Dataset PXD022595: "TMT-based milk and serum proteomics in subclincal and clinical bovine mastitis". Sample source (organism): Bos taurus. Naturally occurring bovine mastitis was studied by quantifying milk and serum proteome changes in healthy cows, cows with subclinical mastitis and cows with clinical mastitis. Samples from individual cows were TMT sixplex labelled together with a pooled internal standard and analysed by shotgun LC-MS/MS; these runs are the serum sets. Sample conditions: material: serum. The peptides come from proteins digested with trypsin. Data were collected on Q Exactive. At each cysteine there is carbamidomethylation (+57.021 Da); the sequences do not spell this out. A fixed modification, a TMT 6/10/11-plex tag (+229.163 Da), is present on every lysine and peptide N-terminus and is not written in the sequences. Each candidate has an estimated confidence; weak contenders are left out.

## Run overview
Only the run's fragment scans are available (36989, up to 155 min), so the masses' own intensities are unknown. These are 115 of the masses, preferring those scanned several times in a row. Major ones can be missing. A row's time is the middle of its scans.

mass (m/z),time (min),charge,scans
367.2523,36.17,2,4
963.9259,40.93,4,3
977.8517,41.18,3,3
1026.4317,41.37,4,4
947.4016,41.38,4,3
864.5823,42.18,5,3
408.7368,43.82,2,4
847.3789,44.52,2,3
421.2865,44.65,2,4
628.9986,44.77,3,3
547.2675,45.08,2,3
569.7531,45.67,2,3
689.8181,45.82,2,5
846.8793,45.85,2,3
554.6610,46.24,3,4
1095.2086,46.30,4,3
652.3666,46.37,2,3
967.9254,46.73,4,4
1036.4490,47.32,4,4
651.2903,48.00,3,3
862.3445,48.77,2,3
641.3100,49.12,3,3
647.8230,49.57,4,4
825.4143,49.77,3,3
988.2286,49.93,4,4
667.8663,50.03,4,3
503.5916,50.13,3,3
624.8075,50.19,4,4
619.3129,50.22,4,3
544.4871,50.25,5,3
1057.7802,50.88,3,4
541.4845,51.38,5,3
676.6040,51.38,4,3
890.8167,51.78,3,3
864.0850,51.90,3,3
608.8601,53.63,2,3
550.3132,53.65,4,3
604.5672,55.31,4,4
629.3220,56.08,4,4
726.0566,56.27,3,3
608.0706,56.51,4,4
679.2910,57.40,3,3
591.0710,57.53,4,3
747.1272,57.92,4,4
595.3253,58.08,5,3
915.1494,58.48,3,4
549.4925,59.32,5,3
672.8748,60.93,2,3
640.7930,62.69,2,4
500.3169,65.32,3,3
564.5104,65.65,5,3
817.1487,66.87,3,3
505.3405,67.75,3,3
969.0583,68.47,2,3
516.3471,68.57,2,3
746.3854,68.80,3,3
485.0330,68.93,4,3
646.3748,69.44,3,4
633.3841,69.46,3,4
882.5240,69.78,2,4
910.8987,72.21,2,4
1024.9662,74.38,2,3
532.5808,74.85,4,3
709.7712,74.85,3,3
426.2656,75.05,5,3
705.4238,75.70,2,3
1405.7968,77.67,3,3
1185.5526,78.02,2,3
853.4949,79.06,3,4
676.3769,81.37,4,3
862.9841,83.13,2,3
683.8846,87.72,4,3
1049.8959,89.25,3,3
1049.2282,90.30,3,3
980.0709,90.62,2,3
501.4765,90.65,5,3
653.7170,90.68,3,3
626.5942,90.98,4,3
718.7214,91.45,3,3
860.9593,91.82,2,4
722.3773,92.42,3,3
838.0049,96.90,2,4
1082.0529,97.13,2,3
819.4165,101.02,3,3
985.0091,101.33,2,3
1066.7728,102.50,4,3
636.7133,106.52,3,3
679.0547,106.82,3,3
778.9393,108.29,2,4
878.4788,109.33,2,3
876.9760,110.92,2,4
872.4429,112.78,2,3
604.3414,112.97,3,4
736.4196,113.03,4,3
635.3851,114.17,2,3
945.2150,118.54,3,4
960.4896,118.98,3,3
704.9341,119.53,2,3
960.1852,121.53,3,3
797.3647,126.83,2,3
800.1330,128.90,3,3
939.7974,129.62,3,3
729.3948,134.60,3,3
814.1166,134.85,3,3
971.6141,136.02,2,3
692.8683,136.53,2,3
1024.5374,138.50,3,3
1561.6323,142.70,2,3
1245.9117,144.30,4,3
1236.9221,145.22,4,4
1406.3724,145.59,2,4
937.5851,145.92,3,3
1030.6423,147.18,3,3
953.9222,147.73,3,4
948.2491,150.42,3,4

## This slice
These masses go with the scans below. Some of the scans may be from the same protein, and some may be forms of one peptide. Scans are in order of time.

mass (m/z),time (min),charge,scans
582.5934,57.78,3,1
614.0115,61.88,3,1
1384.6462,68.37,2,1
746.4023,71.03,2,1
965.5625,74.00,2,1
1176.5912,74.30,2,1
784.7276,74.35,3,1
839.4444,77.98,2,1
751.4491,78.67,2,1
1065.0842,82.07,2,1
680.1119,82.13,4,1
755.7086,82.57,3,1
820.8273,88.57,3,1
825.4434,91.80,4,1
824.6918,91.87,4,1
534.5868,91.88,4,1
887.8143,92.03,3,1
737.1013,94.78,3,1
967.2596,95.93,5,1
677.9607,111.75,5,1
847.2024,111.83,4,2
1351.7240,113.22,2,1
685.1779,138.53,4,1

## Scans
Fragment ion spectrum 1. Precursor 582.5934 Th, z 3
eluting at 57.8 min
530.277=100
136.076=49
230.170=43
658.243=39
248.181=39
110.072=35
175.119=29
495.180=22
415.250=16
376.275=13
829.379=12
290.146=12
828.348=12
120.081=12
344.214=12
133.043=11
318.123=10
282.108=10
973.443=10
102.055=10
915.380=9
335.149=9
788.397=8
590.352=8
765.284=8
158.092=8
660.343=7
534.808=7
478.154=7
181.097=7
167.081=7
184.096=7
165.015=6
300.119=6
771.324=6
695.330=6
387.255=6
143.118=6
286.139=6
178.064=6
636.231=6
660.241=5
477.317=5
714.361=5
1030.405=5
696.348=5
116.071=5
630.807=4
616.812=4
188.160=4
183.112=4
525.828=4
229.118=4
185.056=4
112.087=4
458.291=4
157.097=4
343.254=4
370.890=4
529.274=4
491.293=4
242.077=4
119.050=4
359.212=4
Assignments: 530.277 = b3, 136.076 = imm. Y, 230.170 = cleaved tag, 658.243 = y4, 175.119 = y1, 495.180 = y3, 415.250 = b2, 828.348 = y6, 344.214 = b1, 133.043 = imm. C(cam), 318.123 = y2-NH3, 282.108 = internal-DPS-H2O, 973.443 = b8, 915.380 = y7, 335.149 = y2, 158.092 = y1-NH3, 478.154 = y3-NH3, 300.119 = internal-DPS, 771.324 = y5, 387.255 = a2, 714.361 = b5, 1030.405 = y8, 696.348 = b5-H2O, 112.087 = imm. R-NH3
Top hit: NADPSDSGLYCCR as its M+2 isotope - 0.99

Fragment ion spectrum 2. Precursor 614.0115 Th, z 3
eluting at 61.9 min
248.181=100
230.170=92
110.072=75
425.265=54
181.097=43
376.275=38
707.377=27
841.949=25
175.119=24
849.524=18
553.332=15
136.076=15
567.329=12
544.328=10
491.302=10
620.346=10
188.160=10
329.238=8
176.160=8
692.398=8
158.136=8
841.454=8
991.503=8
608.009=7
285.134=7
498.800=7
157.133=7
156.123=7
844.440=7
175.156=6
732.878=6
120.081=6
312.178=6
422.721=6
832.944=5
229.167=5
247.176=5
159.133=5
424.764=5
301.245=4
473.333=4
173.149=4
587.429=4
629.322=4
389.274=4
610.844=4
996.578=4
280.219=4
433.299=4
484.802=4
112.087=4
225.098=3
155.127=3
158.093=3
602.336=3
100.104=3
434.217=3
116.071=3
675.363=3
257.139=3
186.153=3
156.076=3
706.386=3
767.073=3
Assignments: 230.170 = cleaved tag, 110.072 = imm. H, 425.265 = b3++, 376.275 = y1, 707.377 = y4, 849.524 = b3, 567.329 = b5++, 491.302 = y2, 620.346 = y3, 991.503 = y6, 608.009 = parent-H2O+++, 498.800 = b4++, 844.440 = y5, 732.878 = b8++, 120.081 = imm. F, 422.721 = y5++, 587.429 = b1, 610.844 = b6++, 602.336 = y3-H2O, 675.363 = b7++
Top hit: KFDFHSEDK - 0.99

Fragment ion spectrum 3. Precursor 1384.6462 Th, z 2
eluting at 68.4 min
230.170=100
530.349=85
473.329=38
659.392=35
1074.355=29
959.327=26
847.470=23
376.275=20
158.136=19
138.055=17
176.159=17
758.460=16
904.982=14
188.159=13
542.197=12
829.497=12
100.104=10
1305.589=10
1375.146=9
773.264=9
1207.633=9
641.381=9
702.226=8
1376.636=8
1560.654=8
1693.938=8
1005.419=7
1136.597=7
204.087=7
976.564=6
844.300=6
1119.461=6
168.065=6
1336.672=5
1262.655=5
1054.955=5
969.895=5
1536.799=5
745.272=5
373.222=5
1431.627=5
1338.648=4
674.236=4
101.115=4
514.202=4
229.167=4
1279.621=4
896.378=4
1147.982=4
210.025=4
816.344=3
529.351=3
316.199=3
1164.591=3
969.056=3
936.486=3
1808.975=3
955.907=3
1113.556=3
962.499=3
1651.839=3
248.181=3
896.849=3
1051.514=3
Assignments: -
Top hit: none found

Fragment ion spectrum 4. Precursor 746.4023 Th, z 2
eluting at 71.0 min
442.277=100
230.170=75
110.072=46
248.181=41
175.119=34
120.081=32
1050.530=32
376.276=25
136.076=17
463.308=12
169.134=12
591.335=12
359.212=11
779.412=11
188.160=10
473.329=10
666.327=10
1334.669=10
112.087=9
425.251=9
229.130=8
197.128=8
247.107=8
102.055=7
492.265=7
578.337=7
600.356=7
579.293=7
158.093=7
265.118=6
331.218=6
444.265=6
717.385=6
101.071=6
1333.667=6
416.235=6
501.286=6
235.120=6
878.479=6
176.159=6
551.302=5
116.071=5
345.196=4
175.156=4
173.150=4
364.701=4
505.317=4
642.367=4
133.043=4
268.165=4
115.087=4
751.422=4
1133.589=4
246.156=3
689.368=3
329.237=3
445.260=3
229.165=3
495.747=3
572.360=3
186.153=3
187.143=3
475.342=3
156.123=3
Assignments: 442.277 = y4, 230.170 = cleaved tag, 175.119 = y1, 1050.530 = b8, 136.076 = imm. Y, 359.212 = b1, 779.412 = b5, 666.327 = b4, 112.087 = imm. R-NH3, 425.251 = y4-NH3, 229.130 = y2-NH3, 102.055 = imm. E, 579.293 = b3, 158.093 = y1-NH3, 331.218 = a1, 416.235 = b2, 878.479 = b6, 551.302 = a3, 268.165 = internal-PVA, 751.422 = a5, 1133.589 = y11, 246.156 = y2
Top hit: EGYSLVGDPVAR - 0.99

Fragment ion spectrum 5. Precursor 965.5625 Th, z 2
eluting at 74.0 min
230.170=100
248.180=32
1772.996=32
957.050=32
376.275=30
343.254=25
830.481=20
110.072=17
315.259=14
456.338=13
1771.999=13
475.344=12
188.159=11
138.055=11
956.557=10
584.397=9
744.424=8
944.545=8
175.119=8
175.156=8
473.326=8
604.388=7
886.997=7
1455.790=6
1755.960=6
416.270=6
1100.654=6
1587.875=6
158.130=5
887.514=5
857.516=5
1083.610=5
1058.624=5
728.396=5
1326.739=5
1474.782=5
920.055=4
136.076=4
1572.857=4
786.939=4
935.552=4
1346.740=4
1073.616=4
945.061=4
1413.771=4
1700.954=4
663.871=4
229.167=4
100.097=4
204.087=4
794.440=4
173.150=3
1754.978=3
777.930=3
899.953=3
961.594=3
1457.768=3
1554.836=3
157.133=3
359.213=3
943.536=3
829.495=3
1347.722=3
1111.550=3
Assignments: 230.170 = cleaved tag, 957.050 = parent-NH3++, 376.275 = y1, 343.254 = b1, 830.481 = y5, 315.259 = a1, 456.338 = b2, 475.344 = y2, 956.557 = parent-H2O++, 584.397 = b3, 744.424 = b4, 944.545 = b6, 604.388 = y3, 1455.790 = b10, 1100.654 = b7, 1587.875 = y11, 857.516 = b5, 1083.610 = b7-NH3, 728.396 = b10++, 1326.739 = b9, 1474.782 = y10, 1346.740 = y9, 1073.616 = y7, 663.871 = b9++, 794.440 = y11++, 777.930 = b11++, 1457.768 = y10-NH3
Top hit: LLQCLSRPEEVK - 0.99

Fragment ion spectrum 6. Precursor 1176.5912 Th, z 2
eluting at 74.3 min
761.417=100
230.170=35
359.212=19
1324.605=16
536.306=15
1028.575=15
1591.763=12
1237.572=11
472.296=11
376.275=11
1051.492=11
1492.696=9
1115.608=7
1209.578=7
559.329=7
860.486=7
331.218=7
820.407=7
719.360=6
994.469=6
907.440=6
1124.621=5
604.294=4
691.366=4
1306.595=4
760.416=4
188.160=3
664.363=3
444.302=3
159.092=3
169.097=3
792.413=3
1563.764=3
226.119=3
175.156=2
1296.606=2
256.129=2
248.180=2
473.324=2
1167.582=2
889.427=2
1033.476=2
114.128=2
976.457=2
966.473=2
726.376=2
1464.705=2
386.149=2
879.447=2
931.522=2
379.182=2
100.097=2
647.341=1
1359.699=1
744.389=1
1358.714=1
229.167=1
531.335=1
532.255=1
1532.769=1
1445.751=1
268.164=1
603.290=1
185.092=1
Assignments: 761.417 = y4, 230.170 = cleaved tag, 359.212 = b1, 1324.605 = b10, 536.306 = y2, 1028.575 = y7, 1591.763 = b13, 1237.572 = b9, 472.296 = b2, 376.275 = y1, 1051.492 = b8, 1492.696 = b12, 1115.608 = y8, 1209.578 = a9, 559.329 = b3, 860.486 = y5, 331.218 = a1, 820.407 = b5, 719.360 = b4, 994.469 = b7, 907.440 = b6, 691.366 = a4, 1306.595 = b10-H2O, 664.363 = y3, 444.302 = a2, 159.092 = imm. W, 169.097 = internal-PA, 792.413 = a5, 1563.764 = a13, 226.119 = internal-PQ, 1296.606 = a10, 256.129 = internal-SPA, 1167.582 = parent-H2O++, 889.427 = b6-H2O, 1033.476 = b8-H2O, 976.457 = b7-H2O, 966.473 = a7, 1464.705 = a12, 386.149 = internal-PQC, 879.447 = a6, 931.522 = y6, 647.341 = y3-NH3, 744.389 = y4-NH3, 1358.714 = y10, 531.335 = a3, 1532.769 = y12, 1445.751 = y11, 268.164 = internal-PAV, 185.092 = internal-SP
Top hit: ELSCTSSGWSPAVPQCK - 0.99

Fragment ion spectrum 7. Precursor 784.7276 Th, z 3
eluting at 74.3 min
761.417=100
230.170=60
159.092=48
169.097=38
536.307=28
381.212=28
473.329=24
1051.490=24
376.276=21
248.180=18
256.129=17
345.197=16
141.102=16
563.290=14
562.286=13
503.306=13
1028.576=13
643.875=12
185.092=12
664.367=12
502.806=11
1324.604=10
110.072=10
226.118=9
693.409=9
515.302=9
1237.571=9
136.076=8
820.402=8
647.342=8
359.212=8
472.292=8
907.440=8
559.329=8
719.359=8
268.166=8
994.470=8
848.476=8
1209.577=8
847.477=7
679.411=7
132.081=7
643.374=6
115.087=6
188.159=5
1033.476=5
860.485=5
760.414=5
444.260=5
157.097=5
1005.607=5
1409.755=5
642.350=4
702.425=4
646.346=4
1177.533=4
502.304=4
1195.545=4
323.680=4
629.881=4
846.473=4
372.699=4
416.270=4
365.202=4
Same neutral mass as scan 6, in a different charge state and at about the same time. Recurring here: scan 6's b9, b10, y1, y2, y3, y4, y5 and y7.
Assignments: 761.417 = y4, 230.170 = cleaved tag, 159.092 = imm. W, 169.097 = internal-PA, 536.307 = y2, 381.212 = y4++, 1051.490 = b8, 376.276 = y1, 256.129 = internal-SPA, 141.102 = internal-PA-CO, 1028.576 = y7, 185.092 = internal-SP, 664.367 = y3, 1324.604 = b10, 226.118 = internal-PQ, 1237.571 = b9, 820.402 = b5, 647.342 = y3-NH3, 359.212 = b1, 472.292 = b2, 907.440 = b6, 559.329 = b3, 719.359 = b4, 268.166 = internal-PAV, 994.470 = b7, 1209.577 = a9, 1033.476 = b8-H2O, 860.485 = y5, 157.097 = internal-SP-CO, 372.699 = y4-NH3++
Top hit: ELSCTSSGWSPAVPQCK - 0.99

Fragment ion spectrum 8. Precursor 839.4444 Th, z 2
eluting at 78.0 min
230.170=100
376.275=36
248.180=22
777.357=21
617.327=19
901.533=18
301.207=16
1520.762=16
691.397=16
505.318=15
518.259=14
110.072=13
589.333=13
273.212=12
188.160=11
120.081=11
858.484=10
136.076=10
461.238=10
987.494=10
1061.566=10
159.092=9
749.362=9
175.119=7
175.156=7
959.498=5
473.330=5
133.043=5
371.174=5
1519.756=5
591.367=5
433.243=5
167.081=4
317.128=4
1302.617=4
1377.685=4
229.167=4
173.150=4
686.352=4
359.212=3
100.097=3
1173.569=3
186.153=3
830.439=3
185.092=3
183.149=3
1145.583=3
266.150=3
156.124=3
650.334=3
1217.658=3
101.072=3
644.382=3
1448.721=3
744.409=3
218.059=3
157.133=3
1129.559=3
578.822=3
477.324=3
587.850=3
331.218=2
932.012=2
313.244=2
Assignments: 230.170 = cleaved tag, 376.275 = y1, 777.357 = b5, 617.327 = b4, 901.533 = y5, 301.207 = b1, 691.397 = y3, 505.318 = y2, 518.259 = b3, 589.333 = a4, 273.212 = a1, 461.238 = b2, 987.494 = b7, 1061.566 = y6, 159.092 = imm. W, 749.362 = a5, 959.498 = a7, 133.043 = imm. C(cam), 371.174 = internal-CPL, 433.243 = a2, 317.128 = internal-CGV, 1302.617 = b9, 1377.685 = y9, 1173.569 = b8, 830.439 = parent-H2O++, 1145.583 = a8, 1217.658 = y8, 218.059 = internal-CG
Top hit: ACGVCPLWEK - 0.99

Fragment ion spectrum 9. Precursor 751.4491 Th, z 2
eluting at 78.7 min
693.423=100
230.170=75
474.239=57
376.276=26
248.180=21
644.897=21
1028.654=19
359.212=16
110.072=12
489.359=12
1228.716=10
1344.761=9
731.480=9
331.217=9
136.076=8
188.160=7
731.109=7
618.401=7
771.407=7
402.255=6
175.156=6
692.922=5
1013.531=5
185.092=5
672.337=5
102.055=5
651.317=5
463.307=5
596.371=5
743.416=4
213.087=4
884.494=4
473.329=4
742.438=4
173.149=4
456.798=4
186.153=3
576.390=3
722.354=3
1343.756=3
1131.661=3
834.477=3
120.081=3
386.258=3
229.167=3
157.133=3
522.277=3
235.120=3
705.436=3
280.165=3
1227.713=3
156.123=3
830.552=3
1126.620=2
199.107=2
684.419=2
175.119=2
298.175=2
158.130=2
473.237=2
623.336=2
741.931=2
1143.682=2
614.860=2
Assignments: 230.170 = cleaved tag, 474.239 = b2, 376.276 = y1, 1028.654 = y7, 359.212 = b1, 489.359 = y2, 731.480 = y4, 331.217 = a1, 618.401 = y3, 771.407 = b5, 1013.531 = b7, 672.337 = b4, 102.055 = imm. E, 743.416 = a5, 884.494 = b6, 742.438 = parent-H2O++, 280.165 = internal-PTV-H2O, 830.552 = y5, 1126.620 = b8, 298.175 = internal-PTV, 1143.682 = y8
Top hit: EDPTVLELK - 0.99

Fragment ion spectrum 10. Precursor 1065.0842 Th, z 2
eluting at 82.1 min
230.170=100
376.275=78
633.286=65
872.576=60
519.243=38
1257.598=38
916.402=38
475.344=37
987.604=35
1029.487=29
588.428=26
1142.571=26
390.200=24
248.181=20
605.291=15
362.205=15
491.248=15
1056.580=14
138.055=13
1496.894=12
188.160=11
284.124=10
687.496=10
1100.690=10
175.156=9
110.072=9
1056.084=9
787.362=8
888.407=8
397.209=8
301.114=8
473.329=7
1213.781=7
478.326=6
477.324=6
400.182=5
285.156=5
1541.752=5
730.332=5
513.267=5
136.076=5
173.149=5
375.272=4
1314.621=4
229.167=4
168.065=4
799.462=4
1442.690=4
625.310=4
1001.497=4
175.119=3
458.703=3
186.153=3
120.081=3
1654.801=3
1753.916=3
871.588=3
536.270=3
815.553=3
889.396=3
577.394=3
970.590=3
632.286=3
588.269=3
Assignments: 230.170 = cleaved tag, 376.275 = y1, 633.286 = b3, 872.576 = y6, 519.243 = b2, 1257.598 = b9, 916.402 = b6, 475.344 = y2, 987.604 = y7, 1029.487 = b7, 588.428 = y3, 1142.571 = b8, 390.200 = b1, 605.291 = a3, 362.205 = a1, 491.248 = a2, 1056.580 = parent-NH3++, 1496.894 = y12, 284.124 = internal-PGE, 687.496 = y4, 1100.690 = y8, 1056.084 = parent-H2O++, 787.362 = b5, 888.407 = a6, 397.209 = internal-PGEL, 301.114 = internal-N[Deamidated]GQ, 1213.781 = y9, 400.182 = internal-N[Deamidated]GQV, 285.156 = internal-GQV, 1541.752 = b12, 730.332 = b4, 1314.621 = b10, 1442.690 = b11, 1001.497 = a7, 815.553 = y5
Top hit: CENPGELLN[Deamidated]GQVIVK - 0.99

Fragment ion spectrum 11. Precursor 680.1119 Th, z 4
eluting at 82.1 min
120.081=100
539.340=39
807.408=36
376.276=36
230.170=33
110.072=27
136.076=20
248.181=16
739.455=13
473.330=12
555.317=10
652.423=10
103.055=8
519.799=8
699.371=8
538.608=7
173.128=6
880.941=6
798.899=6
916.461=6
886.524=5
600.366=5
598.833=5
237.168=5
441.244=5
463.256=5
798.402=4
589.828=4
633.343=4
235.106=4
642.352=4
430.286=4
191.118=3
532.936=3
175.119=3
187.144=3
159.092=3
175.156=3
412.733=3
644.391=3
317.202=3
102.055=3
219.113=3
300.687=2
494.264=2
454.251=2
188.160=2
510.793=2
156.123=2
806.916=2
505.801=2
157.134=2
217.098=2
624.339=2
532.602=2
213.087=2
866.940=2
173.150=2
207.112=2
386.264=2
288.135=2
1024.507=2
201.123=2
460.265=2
Assignments: 120.081 = imm. F, 539.340 = y2, 807.408 = b13++, 376.276 = y1, 230.170 = cleaved tag, 110.072 = imm. H, 136.076 = imm. Y, 739.455 = y4, 555.317 = b8++, 652.423 = y3, 519.799 = b7++, 699.371 = b11++, 538.608 = b13+++, 173.128 = internal-SL-CO, 880.941 = b14++, 798.899 = b13-NH3++, 916.461 = b15++, 886.524 = y5, 600.366 = b3, 598.833 = b9++, 463.256 = b6++, 798.402 = b13-H2O++, 589.828 = b9-H2O++, 633.343 = b10-H2O++, 235.106 = internal-FS, 642.352 = b10++, 191.118 = internal-FA-CO, 412.733 = b5++, 219.113 = internal-FA, 300.687 = b3++, 454.251 = b6-H2O++, 510.793 = b7-H2O++, 217.098 = internal-FS-H2O, 207.112 = internal-FS-CO, 1024.507 = b17-H2O++, 201.123 = internal-SL
Top hit: RVDSHTLASSNTDFAFSLYK - 0.99

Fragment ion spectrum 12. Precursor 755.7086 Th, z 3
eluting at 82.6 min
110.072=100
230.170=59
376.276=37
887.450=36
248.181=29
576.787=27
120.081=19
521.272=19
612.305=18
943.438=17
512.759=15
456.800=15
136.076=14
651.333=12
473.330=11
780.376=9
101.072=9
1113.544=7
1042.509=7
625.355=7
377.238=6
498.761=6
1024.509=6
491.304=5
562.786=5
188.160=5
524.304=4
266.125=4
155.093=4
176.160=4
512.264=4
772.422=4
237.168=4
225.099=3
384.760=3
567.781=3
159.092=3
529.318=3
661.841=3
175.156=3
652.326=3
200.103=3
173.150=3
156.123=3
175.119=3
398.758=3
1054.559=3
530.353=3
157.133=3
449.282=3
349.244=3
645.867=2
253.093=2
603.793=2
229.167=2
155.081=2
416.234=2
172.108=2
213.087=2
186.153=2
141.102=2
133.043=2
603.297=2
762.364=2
Assignments: 110.072 = imm. H, 230.170 = cleaved tag, 376.276 = y1, 887.450 = b5, 576.787 = b7++, 120.081 = imm. F, 612.305 = b8++, 943.438 = y5, 512.759 = b6++, 136.076 = imm. Y, 651.333 = y3, 780.376 = y4, 101.072 = imm. Q, 1113.544 = y7, 1042.509 = y6, 625.355 = b3, 377.238 = b1, 1024.509 = b6, 491.304 = y2, 524.304 = b2, 266.125 = internal-HQ, 772.422 = b4, 225.099 = internal-DH-CO, 567.781 = b7-H2O++, 661.841 = b9++, 200.103 = internal-QA, 349.244 = a1, 253.093 = internal-DH, 603.793 = b8-NH3++, 172.108 = internal-QA-CO, 133.043 = imm. C(cam), 603.297 = b8-H2O++, 762.364 = y4-H2O
Top hit: FFTFDHQAVYECDK - 0.99

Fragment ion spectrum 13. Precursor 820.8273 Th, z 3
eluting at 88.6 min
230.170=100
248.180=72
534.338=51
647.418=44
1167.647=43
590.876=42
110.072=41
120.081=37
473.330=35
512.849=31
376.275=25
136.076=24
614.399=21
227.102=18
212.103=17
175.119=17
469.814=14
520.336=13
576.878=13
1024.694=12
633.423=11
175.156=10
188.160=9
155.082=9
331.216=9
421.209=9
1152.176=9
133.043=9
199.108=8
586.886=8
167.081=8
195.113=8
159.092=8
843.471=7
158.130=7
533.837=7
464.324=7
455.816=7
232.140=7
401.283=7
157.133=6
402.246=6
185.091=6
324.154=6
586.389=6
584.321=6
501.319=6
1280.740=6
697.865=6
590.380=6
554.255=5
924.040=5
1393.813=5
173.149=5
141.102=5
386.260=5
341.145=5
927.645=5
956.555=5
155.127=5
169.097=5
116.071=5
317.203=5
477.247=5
Assignments: 230.170 = cleaved tag, 534.338 = b5++, 647.418 = b7++, 1167.647 = y11, 590.876 = b6++, 110.072 = imm. H, 614.399 = y6, 175.119 = y1, 469.814 = b4++, 331.216 = b1, 843.471 = y8, 232.140 = y2, 401.283 = b3++, 402.246 = y4, 584.321 = y11++, 501.319 = y5, 1280.740 = y12, 554.255 = internal-PNLND, 924.040 = b12++, 1393.813 = y13, 956.555 = y9
Top hit: TIKHELLPNLNDLVAVGR - 0.99

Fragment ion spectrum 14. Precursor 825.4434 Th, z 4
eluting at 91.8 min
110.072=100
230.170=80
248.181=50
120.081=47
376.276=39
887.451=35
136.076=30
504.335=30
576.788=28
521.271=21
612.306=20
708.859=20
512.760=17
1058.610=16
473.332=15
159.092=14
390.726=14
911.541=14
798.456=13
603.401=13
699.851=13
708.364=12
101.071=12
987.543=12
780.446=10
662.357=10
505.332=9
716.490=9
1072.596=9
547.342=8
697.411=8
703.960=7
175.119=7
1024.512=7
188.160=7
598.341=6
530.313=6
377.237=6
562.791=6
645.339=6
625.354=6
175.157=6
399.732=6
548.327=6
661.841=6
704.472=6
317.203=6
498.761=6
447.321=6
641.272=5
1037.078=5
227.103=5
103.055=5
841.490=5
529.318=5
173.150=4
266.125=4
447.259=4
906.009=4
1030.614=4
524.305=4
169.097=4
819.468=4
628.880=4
Assignments: 110.072 = imm. H, 230.170 = cleaved tag, 120.081 = imm. F, 376.276 = y1, 887.451 = b5, 136.076 = imm. Y, 504.335 = y3, 576.788 = b7++, 612.306 = b8++, 512.760 = b6++, 603.401 = y4, 101.071 = imm. Q, 987.543 = y13++, 716.490 = y5, 1072.596 = y15++, 703.960 = y9++, 1024.512 = b6, 530.313 = internal-DKG, 377.237 = b1, 625.354 = b3, 661.841 = b9++, 1037.078 = y14++, 841.490 = y11++, 266.125 = internal-HQ, 447.259 = internal-GYIL, 906.009 = y12++, 524.305 = b2
Top hit: FFTFDHQAVYECDKGYILVGAK as its M+3 isotope - 0.99

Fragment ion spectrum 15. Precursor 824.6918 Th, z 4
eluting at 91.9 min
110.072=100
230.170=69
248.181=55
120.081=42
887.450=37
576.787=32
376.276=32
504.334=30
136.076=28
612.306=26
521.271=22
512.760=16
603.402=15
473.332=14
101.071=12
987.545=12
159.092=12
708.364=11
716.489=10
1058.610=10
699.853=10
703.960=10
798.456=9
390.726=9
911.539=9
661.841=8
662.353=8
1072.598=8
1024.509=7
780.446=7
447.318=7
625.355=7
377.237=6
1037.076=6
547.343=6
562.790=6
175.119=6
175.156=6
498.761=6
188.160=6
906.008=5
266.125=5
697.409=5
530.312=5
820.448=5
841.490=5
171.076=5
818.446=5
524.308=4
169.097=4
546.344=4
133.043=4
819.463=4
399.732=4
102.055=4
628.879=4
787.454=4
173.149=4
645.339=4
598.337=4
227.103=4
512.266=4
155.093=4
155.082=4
Against scan 12, this peptide measures about 1030.63 Da heavier. Shared peaks include that scan's b3, b5, b6, b6++, b7++, b8++, b9++ and y1.
Assignments: 110.072 = imm. H, 230.170 = cleaved tag, 120.081 = imm. F, 887.450 = b5, 576.787 = b7++, 376.276 = y1, 504.334 = y3, 136.076 = imm. Y, 612.306 = b8++, 512.760 = b6++, 603.402 = y4, 101.071 = imm. Q, 987.545 = y13++, 716.489 = y5, 703.960 = y9++, 661.841 = b9++, 1072.598 = y15++, 1024.509 = b6, 447.318 = y2, 625.355 = b3, 377.237 = b1, 1037.076 = y14++, 906.008 = y12++, 266.125 = internal-HQ, 530.312 = internal-DKG, 841.490 = y11++, 524.308 = b2, 133.043 = imm. C(cam), 102.055 = imm. E
Top hit: FFTFDHQAVYECDKGYILVGAK - 0.99

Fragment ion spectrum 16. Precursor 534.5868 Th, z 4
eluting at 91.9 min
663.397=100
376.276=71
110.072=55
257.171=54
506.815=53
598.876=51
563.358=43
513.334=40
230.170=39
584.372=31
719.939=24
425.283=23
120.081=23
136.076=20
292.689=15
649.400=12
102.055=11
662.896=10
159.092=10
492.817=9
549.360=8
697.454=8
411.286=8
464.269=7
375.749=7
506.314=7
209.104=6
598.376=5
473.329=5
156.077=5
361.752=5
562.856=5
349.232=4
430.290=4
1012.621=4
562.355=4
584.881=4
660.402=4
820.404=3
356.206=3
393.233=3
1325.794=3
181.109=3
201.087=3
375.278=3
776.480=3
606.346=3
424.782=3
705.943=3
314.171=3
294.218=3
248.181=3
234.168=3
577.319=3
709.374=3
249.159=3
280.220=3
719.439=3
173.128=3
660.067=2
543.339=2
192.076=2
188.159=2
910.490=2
Assignments: 663.397 = b7++, 376.276 = y1, 110.072 = imm. H, 257.171 = y2++, 506.815 = b4++, 598.876 = b6++, 563.358 = b5++, 513.334 = y2, 230.170 = cleaved tag, 584.372 = y3, 719.939 = b8++, 425.283 = b3++, 136.076 = imm. Y, 292.689 = y3++, 102.055 = imm. E, 697.454 = y4, 375.749 = b2++, 209.104 = internal-AH, 562.856 = y8++ M+1, 349.232 = y4++, 1012.621 = b4, 562.355 = y8++, 1325.794 = b7, 181.109 = internal-AH-CO, 201.087 = internal-AE, 776.480 = b9++, 314.171 = internal-IAE, 294.218 = b1++
Top hit: KYVYIAELLAHK - 0.99

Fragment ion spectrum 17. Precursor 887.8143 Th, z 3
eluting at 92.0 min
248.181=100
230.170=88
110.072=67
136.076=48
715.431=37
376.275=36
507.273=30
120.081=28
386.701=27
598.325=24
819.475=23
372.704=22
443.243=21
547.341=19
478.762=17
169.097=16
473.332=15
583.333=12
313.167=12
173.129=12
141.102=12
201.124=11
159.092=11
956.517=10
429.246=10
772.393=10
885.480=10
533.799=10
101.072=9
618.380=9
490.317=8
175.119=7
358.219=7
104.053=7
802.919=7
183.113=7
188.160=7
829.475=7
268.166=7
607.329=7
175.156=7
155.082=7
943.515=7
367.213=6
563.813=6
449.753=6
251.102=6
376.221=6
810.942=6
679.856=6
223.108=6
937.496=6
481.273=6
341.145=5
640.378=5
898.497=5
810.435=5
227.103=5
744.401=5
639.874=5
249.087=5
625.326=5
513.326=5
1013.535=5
Assignments: 230.170 = cleaved tag, 110.072 = imm. H, 136.076 = imm. Y, 715.431 = y5, 376.275 = y1, 507.273 = b9++, 120.081 = imm. F, 386.701 = b6++, 598.325 = b11-H2O++, 443.243 = b7++, 547.341 = y3, 478.762 = b8++, 169.097 = internal-PA, 313.167 = b5++, 173.129 = internal-LS-CO, 141.102 = internal-PA-CO, 201.124 = internal-LS, 956.517 = b8, 772.393 = b6, 885.480 = b7, 618.380 = y4, 490.317 = y2, 358.219 = y5++, 802.919 = b14++, 183.113 = internal-LS-H2O, 829.475 = y6, 607.329 = b11++, 943.515 = y7, 563.813 = b10++, 251.102 = internal-SY, 679.856 = b12-H2O++, 223.108 = internal-SY-CO, 481.273 = b3, 744.401 = a6, 625.326 = b5, 1013.535 = b9
Top hit: GGHSGFLAGLSYLDLNNPAGNK as its M+1 isotope - 0.99

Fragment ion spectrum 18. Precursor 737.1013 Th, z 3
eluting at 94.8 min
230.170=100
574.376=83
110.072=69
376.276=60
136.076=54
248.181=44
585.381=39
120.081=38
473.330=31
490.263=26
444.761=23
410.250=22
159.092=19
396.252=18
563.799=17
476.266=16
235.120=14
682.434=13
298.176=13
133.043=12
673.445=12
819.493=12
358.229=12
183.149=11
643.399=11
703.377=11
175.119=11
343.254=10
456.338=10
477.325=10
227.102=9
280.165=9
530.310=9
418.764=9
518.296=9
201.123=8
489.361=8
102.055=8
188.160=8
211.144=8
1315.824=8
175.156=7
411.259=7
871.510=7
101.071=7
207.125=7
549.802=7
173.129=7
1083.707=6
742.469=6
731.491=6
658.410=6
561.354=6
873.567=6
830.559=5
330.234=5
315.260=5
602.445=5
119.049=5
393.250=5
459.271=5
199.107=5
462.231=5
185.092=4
Assignments: 230.170 = cleaved tag, 574.376 = y3, 110.072 = imm. H, 376.276 = y1, 585.381 = b3, 120.081 = imm. F, 490.263 = b6++, 410.250 = b5++, 563.799 = b7++, 235.120 = internal-PH, 682.434 = b4, 298.176 = internal-PLS, 133.043 = imm. C(cam), 673.445 = y4, 819.493 = b5, 183.149 = internal-PL-CO, 703.377 = b10-H2O++, 343.254 = b1, 456.338 = b2, 477.325 = y2, 227.102 = internal-EP, 280.165 = internal-PLS-H2O, 201.123 = internal-LS, 102.055 = imm. E, 211.144 = internal-PL, 411.259 = internal-PLSL, 207.125 = internal-PH-CO, 173.129 = internal-LS-CO, 1083.707 = y8, 873.567 = y6, 315.260 = a1, 199.107 = internal-PT
Top hit: LLEPHCFPLSLVPTK - 0.99

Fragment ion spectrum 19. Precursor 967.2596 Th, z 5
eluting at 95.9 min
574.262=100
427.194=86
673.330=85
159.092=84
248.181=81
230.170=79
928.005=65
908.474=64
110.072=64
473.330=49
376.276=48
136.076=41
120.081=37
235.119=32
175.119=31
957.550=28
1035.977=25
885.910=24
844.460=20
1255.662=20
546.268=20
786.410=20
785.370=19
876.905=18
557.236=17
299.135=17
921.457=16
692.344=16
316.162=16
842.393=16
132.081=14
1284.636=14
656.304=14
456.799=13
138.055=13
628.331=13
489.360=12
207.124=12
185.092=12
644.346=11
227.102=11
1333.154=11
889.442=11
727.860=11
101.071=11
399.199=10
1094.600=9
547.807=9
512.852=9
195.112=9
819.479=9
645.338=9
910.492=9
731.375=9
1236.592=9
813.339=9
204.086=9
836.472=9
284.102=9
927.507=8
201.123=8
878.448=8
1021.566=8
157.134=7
Assignments: 159.092 = imm. W, 230.170 = cleaved tag, 908.474 = y7, 110.072 = imm. H, 175.119 = y1, 957.550 = b7, 1035.977 = b16++, 885.910 = b14++, 844.460 = b6, 1255.662 = y10, 785.370 = b12++, 876.905 = b14-H2O++, 921.457 = y24+++, 692.344 = b10++, 842.393 = b13++, 1284.636 = y22++, 628.331 = y10++, 644.346 = b4, 1333.154 = y23++, 727.860 = b11++, 1094.600 = b8, 547.807 = b8++, 731.375 = b5, 878.448 = y15++, 1021.566 = y8
Top hit: LEGDSLIHCEADNSWNPPPPTCELN[Deamidated]GCLGLPHIPHALWER - 0.75; alternatively something unlisted - 0.25

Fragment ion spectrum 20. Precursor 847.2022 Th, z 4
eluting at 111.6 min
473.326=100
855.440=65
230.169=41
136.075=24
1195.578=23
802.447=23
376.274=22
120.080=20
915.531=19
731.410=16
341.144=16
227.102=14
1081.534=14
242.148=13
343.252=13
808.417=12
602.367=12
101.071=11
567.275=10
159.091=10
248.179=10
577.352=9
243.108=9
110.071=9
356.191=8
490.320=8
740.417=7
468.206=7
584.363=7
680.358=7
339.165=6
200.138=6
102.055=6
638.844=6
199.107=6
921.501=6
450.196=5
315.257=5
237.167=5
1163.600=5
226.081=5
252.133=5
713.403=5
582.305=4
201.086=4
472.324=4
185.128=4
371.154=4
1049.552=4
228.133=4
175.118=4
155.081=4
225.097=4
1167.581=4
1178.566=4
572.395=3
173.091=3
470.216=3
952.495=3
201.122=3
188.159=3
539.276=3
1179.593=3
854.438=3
Assignments: 473.326 = y2, 855.440 = b5, 230.169 = cleaved tag, 136.075 = imm. Y, 1195.578 = b8, 802.447 = y5, 376.274 = y1, 120.080 = imm. F, 915.531 = y6, 731.410 = y4, 341.144 = internal-PEN, 227.102 = internal-PE, 1081.534 = b7, 242.148 = internal-LQ, 343.252 = b1, 602.367 = y3, 101.071 = imm. Q, 567.275 = internal-PPGSEV, 577.352 = b3, 243.108 = internal-QN, 356.191 = internal-IQN, 490.320 = b2, 740.417 = b4, 468.206 = internal-PPGSE, 584.363 = y3-H2O, 339.165 = internal-PPGS, 200.138 = internal-NI-CO, 102.055 = imm. E, 199.107 = internal-PE-CO, 315.257 = a1, 237.167 = y2++, 252.133 = internal-PPG, 713.403 = y4-H2O, 201.086 = internal-AE, 185.128 = internal-LA, 371.154 = internal-PGSE, 228.133 = internal-NI, 155.081 = internal-PG, 1167.581 = a8, 173.091 = internal-AE-CO, 952.495 = b6
Top hit: IFSYDPENPPGSEVLQIQNILAEEPK - 0.99

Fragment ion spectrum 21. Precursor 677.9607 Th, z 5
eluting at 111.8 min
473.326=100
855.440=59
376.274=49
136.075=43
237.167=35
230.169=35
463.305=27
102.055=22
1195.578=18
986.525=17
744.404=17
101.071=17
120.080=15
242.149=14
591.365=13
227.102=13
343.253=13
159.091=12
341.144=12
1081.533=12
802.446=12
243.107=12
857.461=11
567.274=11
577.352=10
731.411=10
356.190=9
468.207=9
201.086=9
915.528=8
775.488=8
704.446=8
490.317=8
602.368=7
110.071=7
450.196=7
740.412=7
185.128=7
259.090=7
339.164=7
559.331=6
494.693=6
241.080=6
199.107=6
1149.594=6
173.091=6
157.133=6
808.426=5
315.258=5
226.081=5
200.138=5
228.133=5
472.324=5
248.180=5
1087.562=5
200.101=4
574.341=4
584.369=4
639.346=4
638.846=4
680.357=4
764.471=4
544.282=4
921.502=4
Same neutral mass as scan 20, in a different charge state and at about the same time. Shared peaks include scan 20's b8, y1, y2, y2++, y3, y4, y5 and y6.
Assignments: 473.326 = y2, 855.440 = b5, 376.274 = y1, 136.075 = imm. Y, 237.167 = y2++, 230.169 = cleaved tag, 102.055 = imm. E, 1195.578 = b8, 101.071 = imm. Q, 120.080 = imm. F, 242.149 = internal-LQ, 227.102 = internal-PE, 343.253 = b1, 341.144 = internal-PEN, 1081.533 = b7, 802.446 = y5, 243.107 = internal-QN, 567.274 = internal-PPGSEV, 577.352 = b3, 731.411 = y4, 356.190 = internal-IQN, 468.207 = internal-PPGSE, 201.086 = internal-AE, 915.528 = y6, 490.317 = b2, 602.368 = y3, 740.412 = b4, 185.128 = internal-LA, 259.090 = internal-EE, 339.164 = internal-PPGS, 241.080 = internal-EE-H2O, 199.107 = internal-PE-CO, 173.091 = internal-AE-CO, 157.133 = internal-LA-CO, 315.258 = a1, 200.138 = internal-NI-CO, 228.133 = internal-NI
Top hit: IFSYDPENPPGSEVLQIQNILAEEPK - 0.90
Looks chimeric with: ITDQGLEYVAQEELLALQSK/4 at m/z 677.38, with 463.305 = y2, 591.365 = y3, 704.446 = y4, 744.404 = b5, 775.488 = y5, 986.525 = b7, 1149.594 = b8

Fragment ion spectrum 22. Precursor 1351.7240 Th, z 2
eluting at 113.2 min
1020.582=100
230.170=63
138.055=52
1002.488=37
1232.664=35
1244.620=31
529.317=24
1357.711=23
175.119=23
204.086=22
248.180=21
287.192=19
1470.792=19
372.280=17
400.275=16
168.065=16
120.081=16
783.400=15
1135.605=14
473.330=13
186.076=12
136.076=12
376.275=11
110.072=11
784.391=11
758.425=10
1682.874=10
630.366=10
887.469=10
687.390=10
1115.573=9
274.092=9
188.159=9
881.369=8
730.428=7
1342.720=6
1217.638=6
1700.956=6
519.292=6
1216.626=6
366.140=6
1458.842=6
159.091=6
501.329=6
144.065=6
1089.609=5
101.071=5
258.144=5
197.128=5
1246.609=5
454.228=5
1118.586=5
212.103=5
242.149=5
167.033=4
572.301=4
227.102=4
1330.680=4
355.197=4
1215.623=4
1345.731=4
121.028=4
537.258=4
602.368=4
Assignments: 1020.582 = y10, 230.170 = cleaved tag, 1002.488 = b8, 1232.664 = y12, 1244.620 = b10, 529.317 = b3, 1357.711 = b11, 175.119 = y1, 287.192 = b1, 1470.792 = b12, 372.280 = a2, 400.275 = b2, 120.081 = imm. F, 1135.605 = y11, 758.425 = b6, 1682.874 = b14, 630.366 = b4, 887.469 = b7, 687.390 = b5, 1115.573 = b9, 730.428 = a6, 1342.720 = parent-H2O++, 1217.638 = a10 M+1, 1700.956 = y16, 519.292 = y5, 1216.626 = a10, 1458.842 = y14, 501.329 = a3, 258.144 = internal-SGL, 454.228 = internal-PN[Deamidated]GLA, 1118.586 = y11-NH3, 242.149 = internal-GLA, 1215.623 = y12-NH3, 1345.731 = y13, 602.368 = a4
Top hit: GIETGAEDLEILPN[Deamidated]GLAFISSGLR - 0.99

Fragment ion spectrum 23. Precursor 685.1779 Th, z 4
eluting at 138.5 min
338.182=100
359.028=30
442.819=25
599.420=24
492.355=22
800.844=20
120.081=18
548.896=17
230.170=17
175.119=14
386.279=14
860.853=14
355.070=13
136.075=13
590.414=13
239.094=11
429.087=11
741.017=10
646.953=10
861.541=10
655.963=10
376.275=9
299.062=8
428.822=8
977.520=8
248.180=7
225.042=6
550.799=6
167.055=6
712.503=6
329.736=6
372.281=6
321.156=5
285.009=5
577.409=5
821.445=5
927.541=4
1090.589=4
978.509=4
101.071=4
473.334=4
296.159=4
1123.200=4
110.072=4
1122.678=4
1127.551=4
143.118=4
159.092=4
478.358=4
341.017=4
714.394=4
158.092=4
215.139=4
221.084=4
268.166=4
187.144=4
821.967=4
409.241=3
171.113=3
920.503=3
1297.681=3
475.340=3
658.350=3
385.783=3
Assignments: 338.182 = y2, 442.819 = b4++, 599.420 = b7++, 492.355 = b5++, 800.844 = b18+++, 120.081 = imm. F, 548.896 = b6++, 230.170 = cleaved tag, 175.119 = y1, 386.279 = b3++, 136.075 = imm. Y, 590.414 = b7-H2O++, 741.017 = b10++, 646.953 = b8-H2O++, 655.963 = b8++, 712.503 = b9++, 329.736 = b2++, 321.156 = y2-NH3, 927.541 = y16++, 143.118 = internal-LG-CO, 714.394 = y12++, 158.092 = y1-NH3, 215.139 = internal-LT, 187.144 = internal-LT-CO, 171.113 = internal-LG, 1297.681 = y11-NH3
Top hit: AKLLVLTLLGLGLAFFRDYR - 0.99

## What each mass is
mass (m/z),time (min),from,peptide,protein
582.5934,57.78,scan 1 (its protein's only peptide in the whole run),NADPSDSGLYCCR as its M+2 isotope,Hepatitis A virus cellular receptor 1 (Q2KII3) (rests on one peptide)
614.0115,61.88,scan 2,KFDFHSEDK,C7
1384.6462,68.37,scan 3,unknown,-
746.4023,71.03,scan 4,EGYSLVGDPVAR,C7
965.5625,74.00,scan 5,LLQCLSRPEEVK,C4BPA
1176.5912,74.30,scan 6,ELSCTSSGWSPAVPQCK,C4BPA
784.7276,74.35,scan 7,ELSCTSSGWSPAVPQCK,C4BPA
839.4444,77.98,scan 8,ACGVCPLWEK,C7
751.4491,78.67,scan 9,EDPTVLELK,PON1
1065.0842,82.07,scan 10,CENPGELLN[Deamidated]GQVIVK,C4BPA
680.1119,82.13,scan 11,RVDSHTLASSNTDFAFSLYK,SERPINA3-5
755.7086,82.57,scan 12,FFTFDHQAVYECDK,C4BPA
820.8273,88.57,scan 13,TIKHELLPNLNDLVAVGR,PON1
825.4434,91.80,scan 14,FFTFDHQAVYECDKGYILVGAK as its M+3 isotope,C4BPA
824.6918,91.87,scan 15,FFTFDHQAVYECDKGYILVGAK,C4BPA
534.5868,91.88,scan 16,KYVYIAELLAHK,PON1
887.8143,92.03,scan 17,GGHSGFLAGLSYLDLNNPAGNK as its M+1 isotope,C7
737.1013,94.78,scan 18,LLEPHCFPLSLVPTK,C7
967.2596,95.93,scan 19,LEGDSLIHCEADNSWNPPPPTCELN[Deamidated]GCLGLPHIPHALWER (uncertain),"C4BPA, if the peptide is right"
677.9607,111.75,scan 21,IFSYDPENPPGSEVLQIQNILAEEPK,PON1
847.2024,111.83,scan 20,IFSYDPENPPGSEVLQIQNILAEEPK,PON1
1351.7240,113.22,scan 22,GIETGAEDLEILPN[Deamidated]GLAFISSGLR,PON1
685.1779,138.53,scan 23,AKLLVLTLLGLGLAFFRDYR,PON1

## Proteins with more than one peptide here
- Scans 2, 4, 8, 17 and 18: 5 peptides of Complement component C7 (C7, Q29RQ1). These scans cover residues 326-334, 379-400, 555-569, 601-612 and 772-781 of its 843 residues.
- Scans 5, 6, 7, 10, 12, 14 and 15: 5 peptides of C4b-binding protein alpha chain (C4BPA, Q28065). These scans cover residues 112-126, 446-484 and 558-569 of its 610 residues. Scan 19 may belong here too.
- Scans 9, 13, 16, 20, 21, 22 and 23: 6 peptides of Paraoxonase (PON1, Q2KIW1). These scans cover residues 2-21, 47-70, 93-101, 158-175, 233-244 and 291-316 of its 355 residues.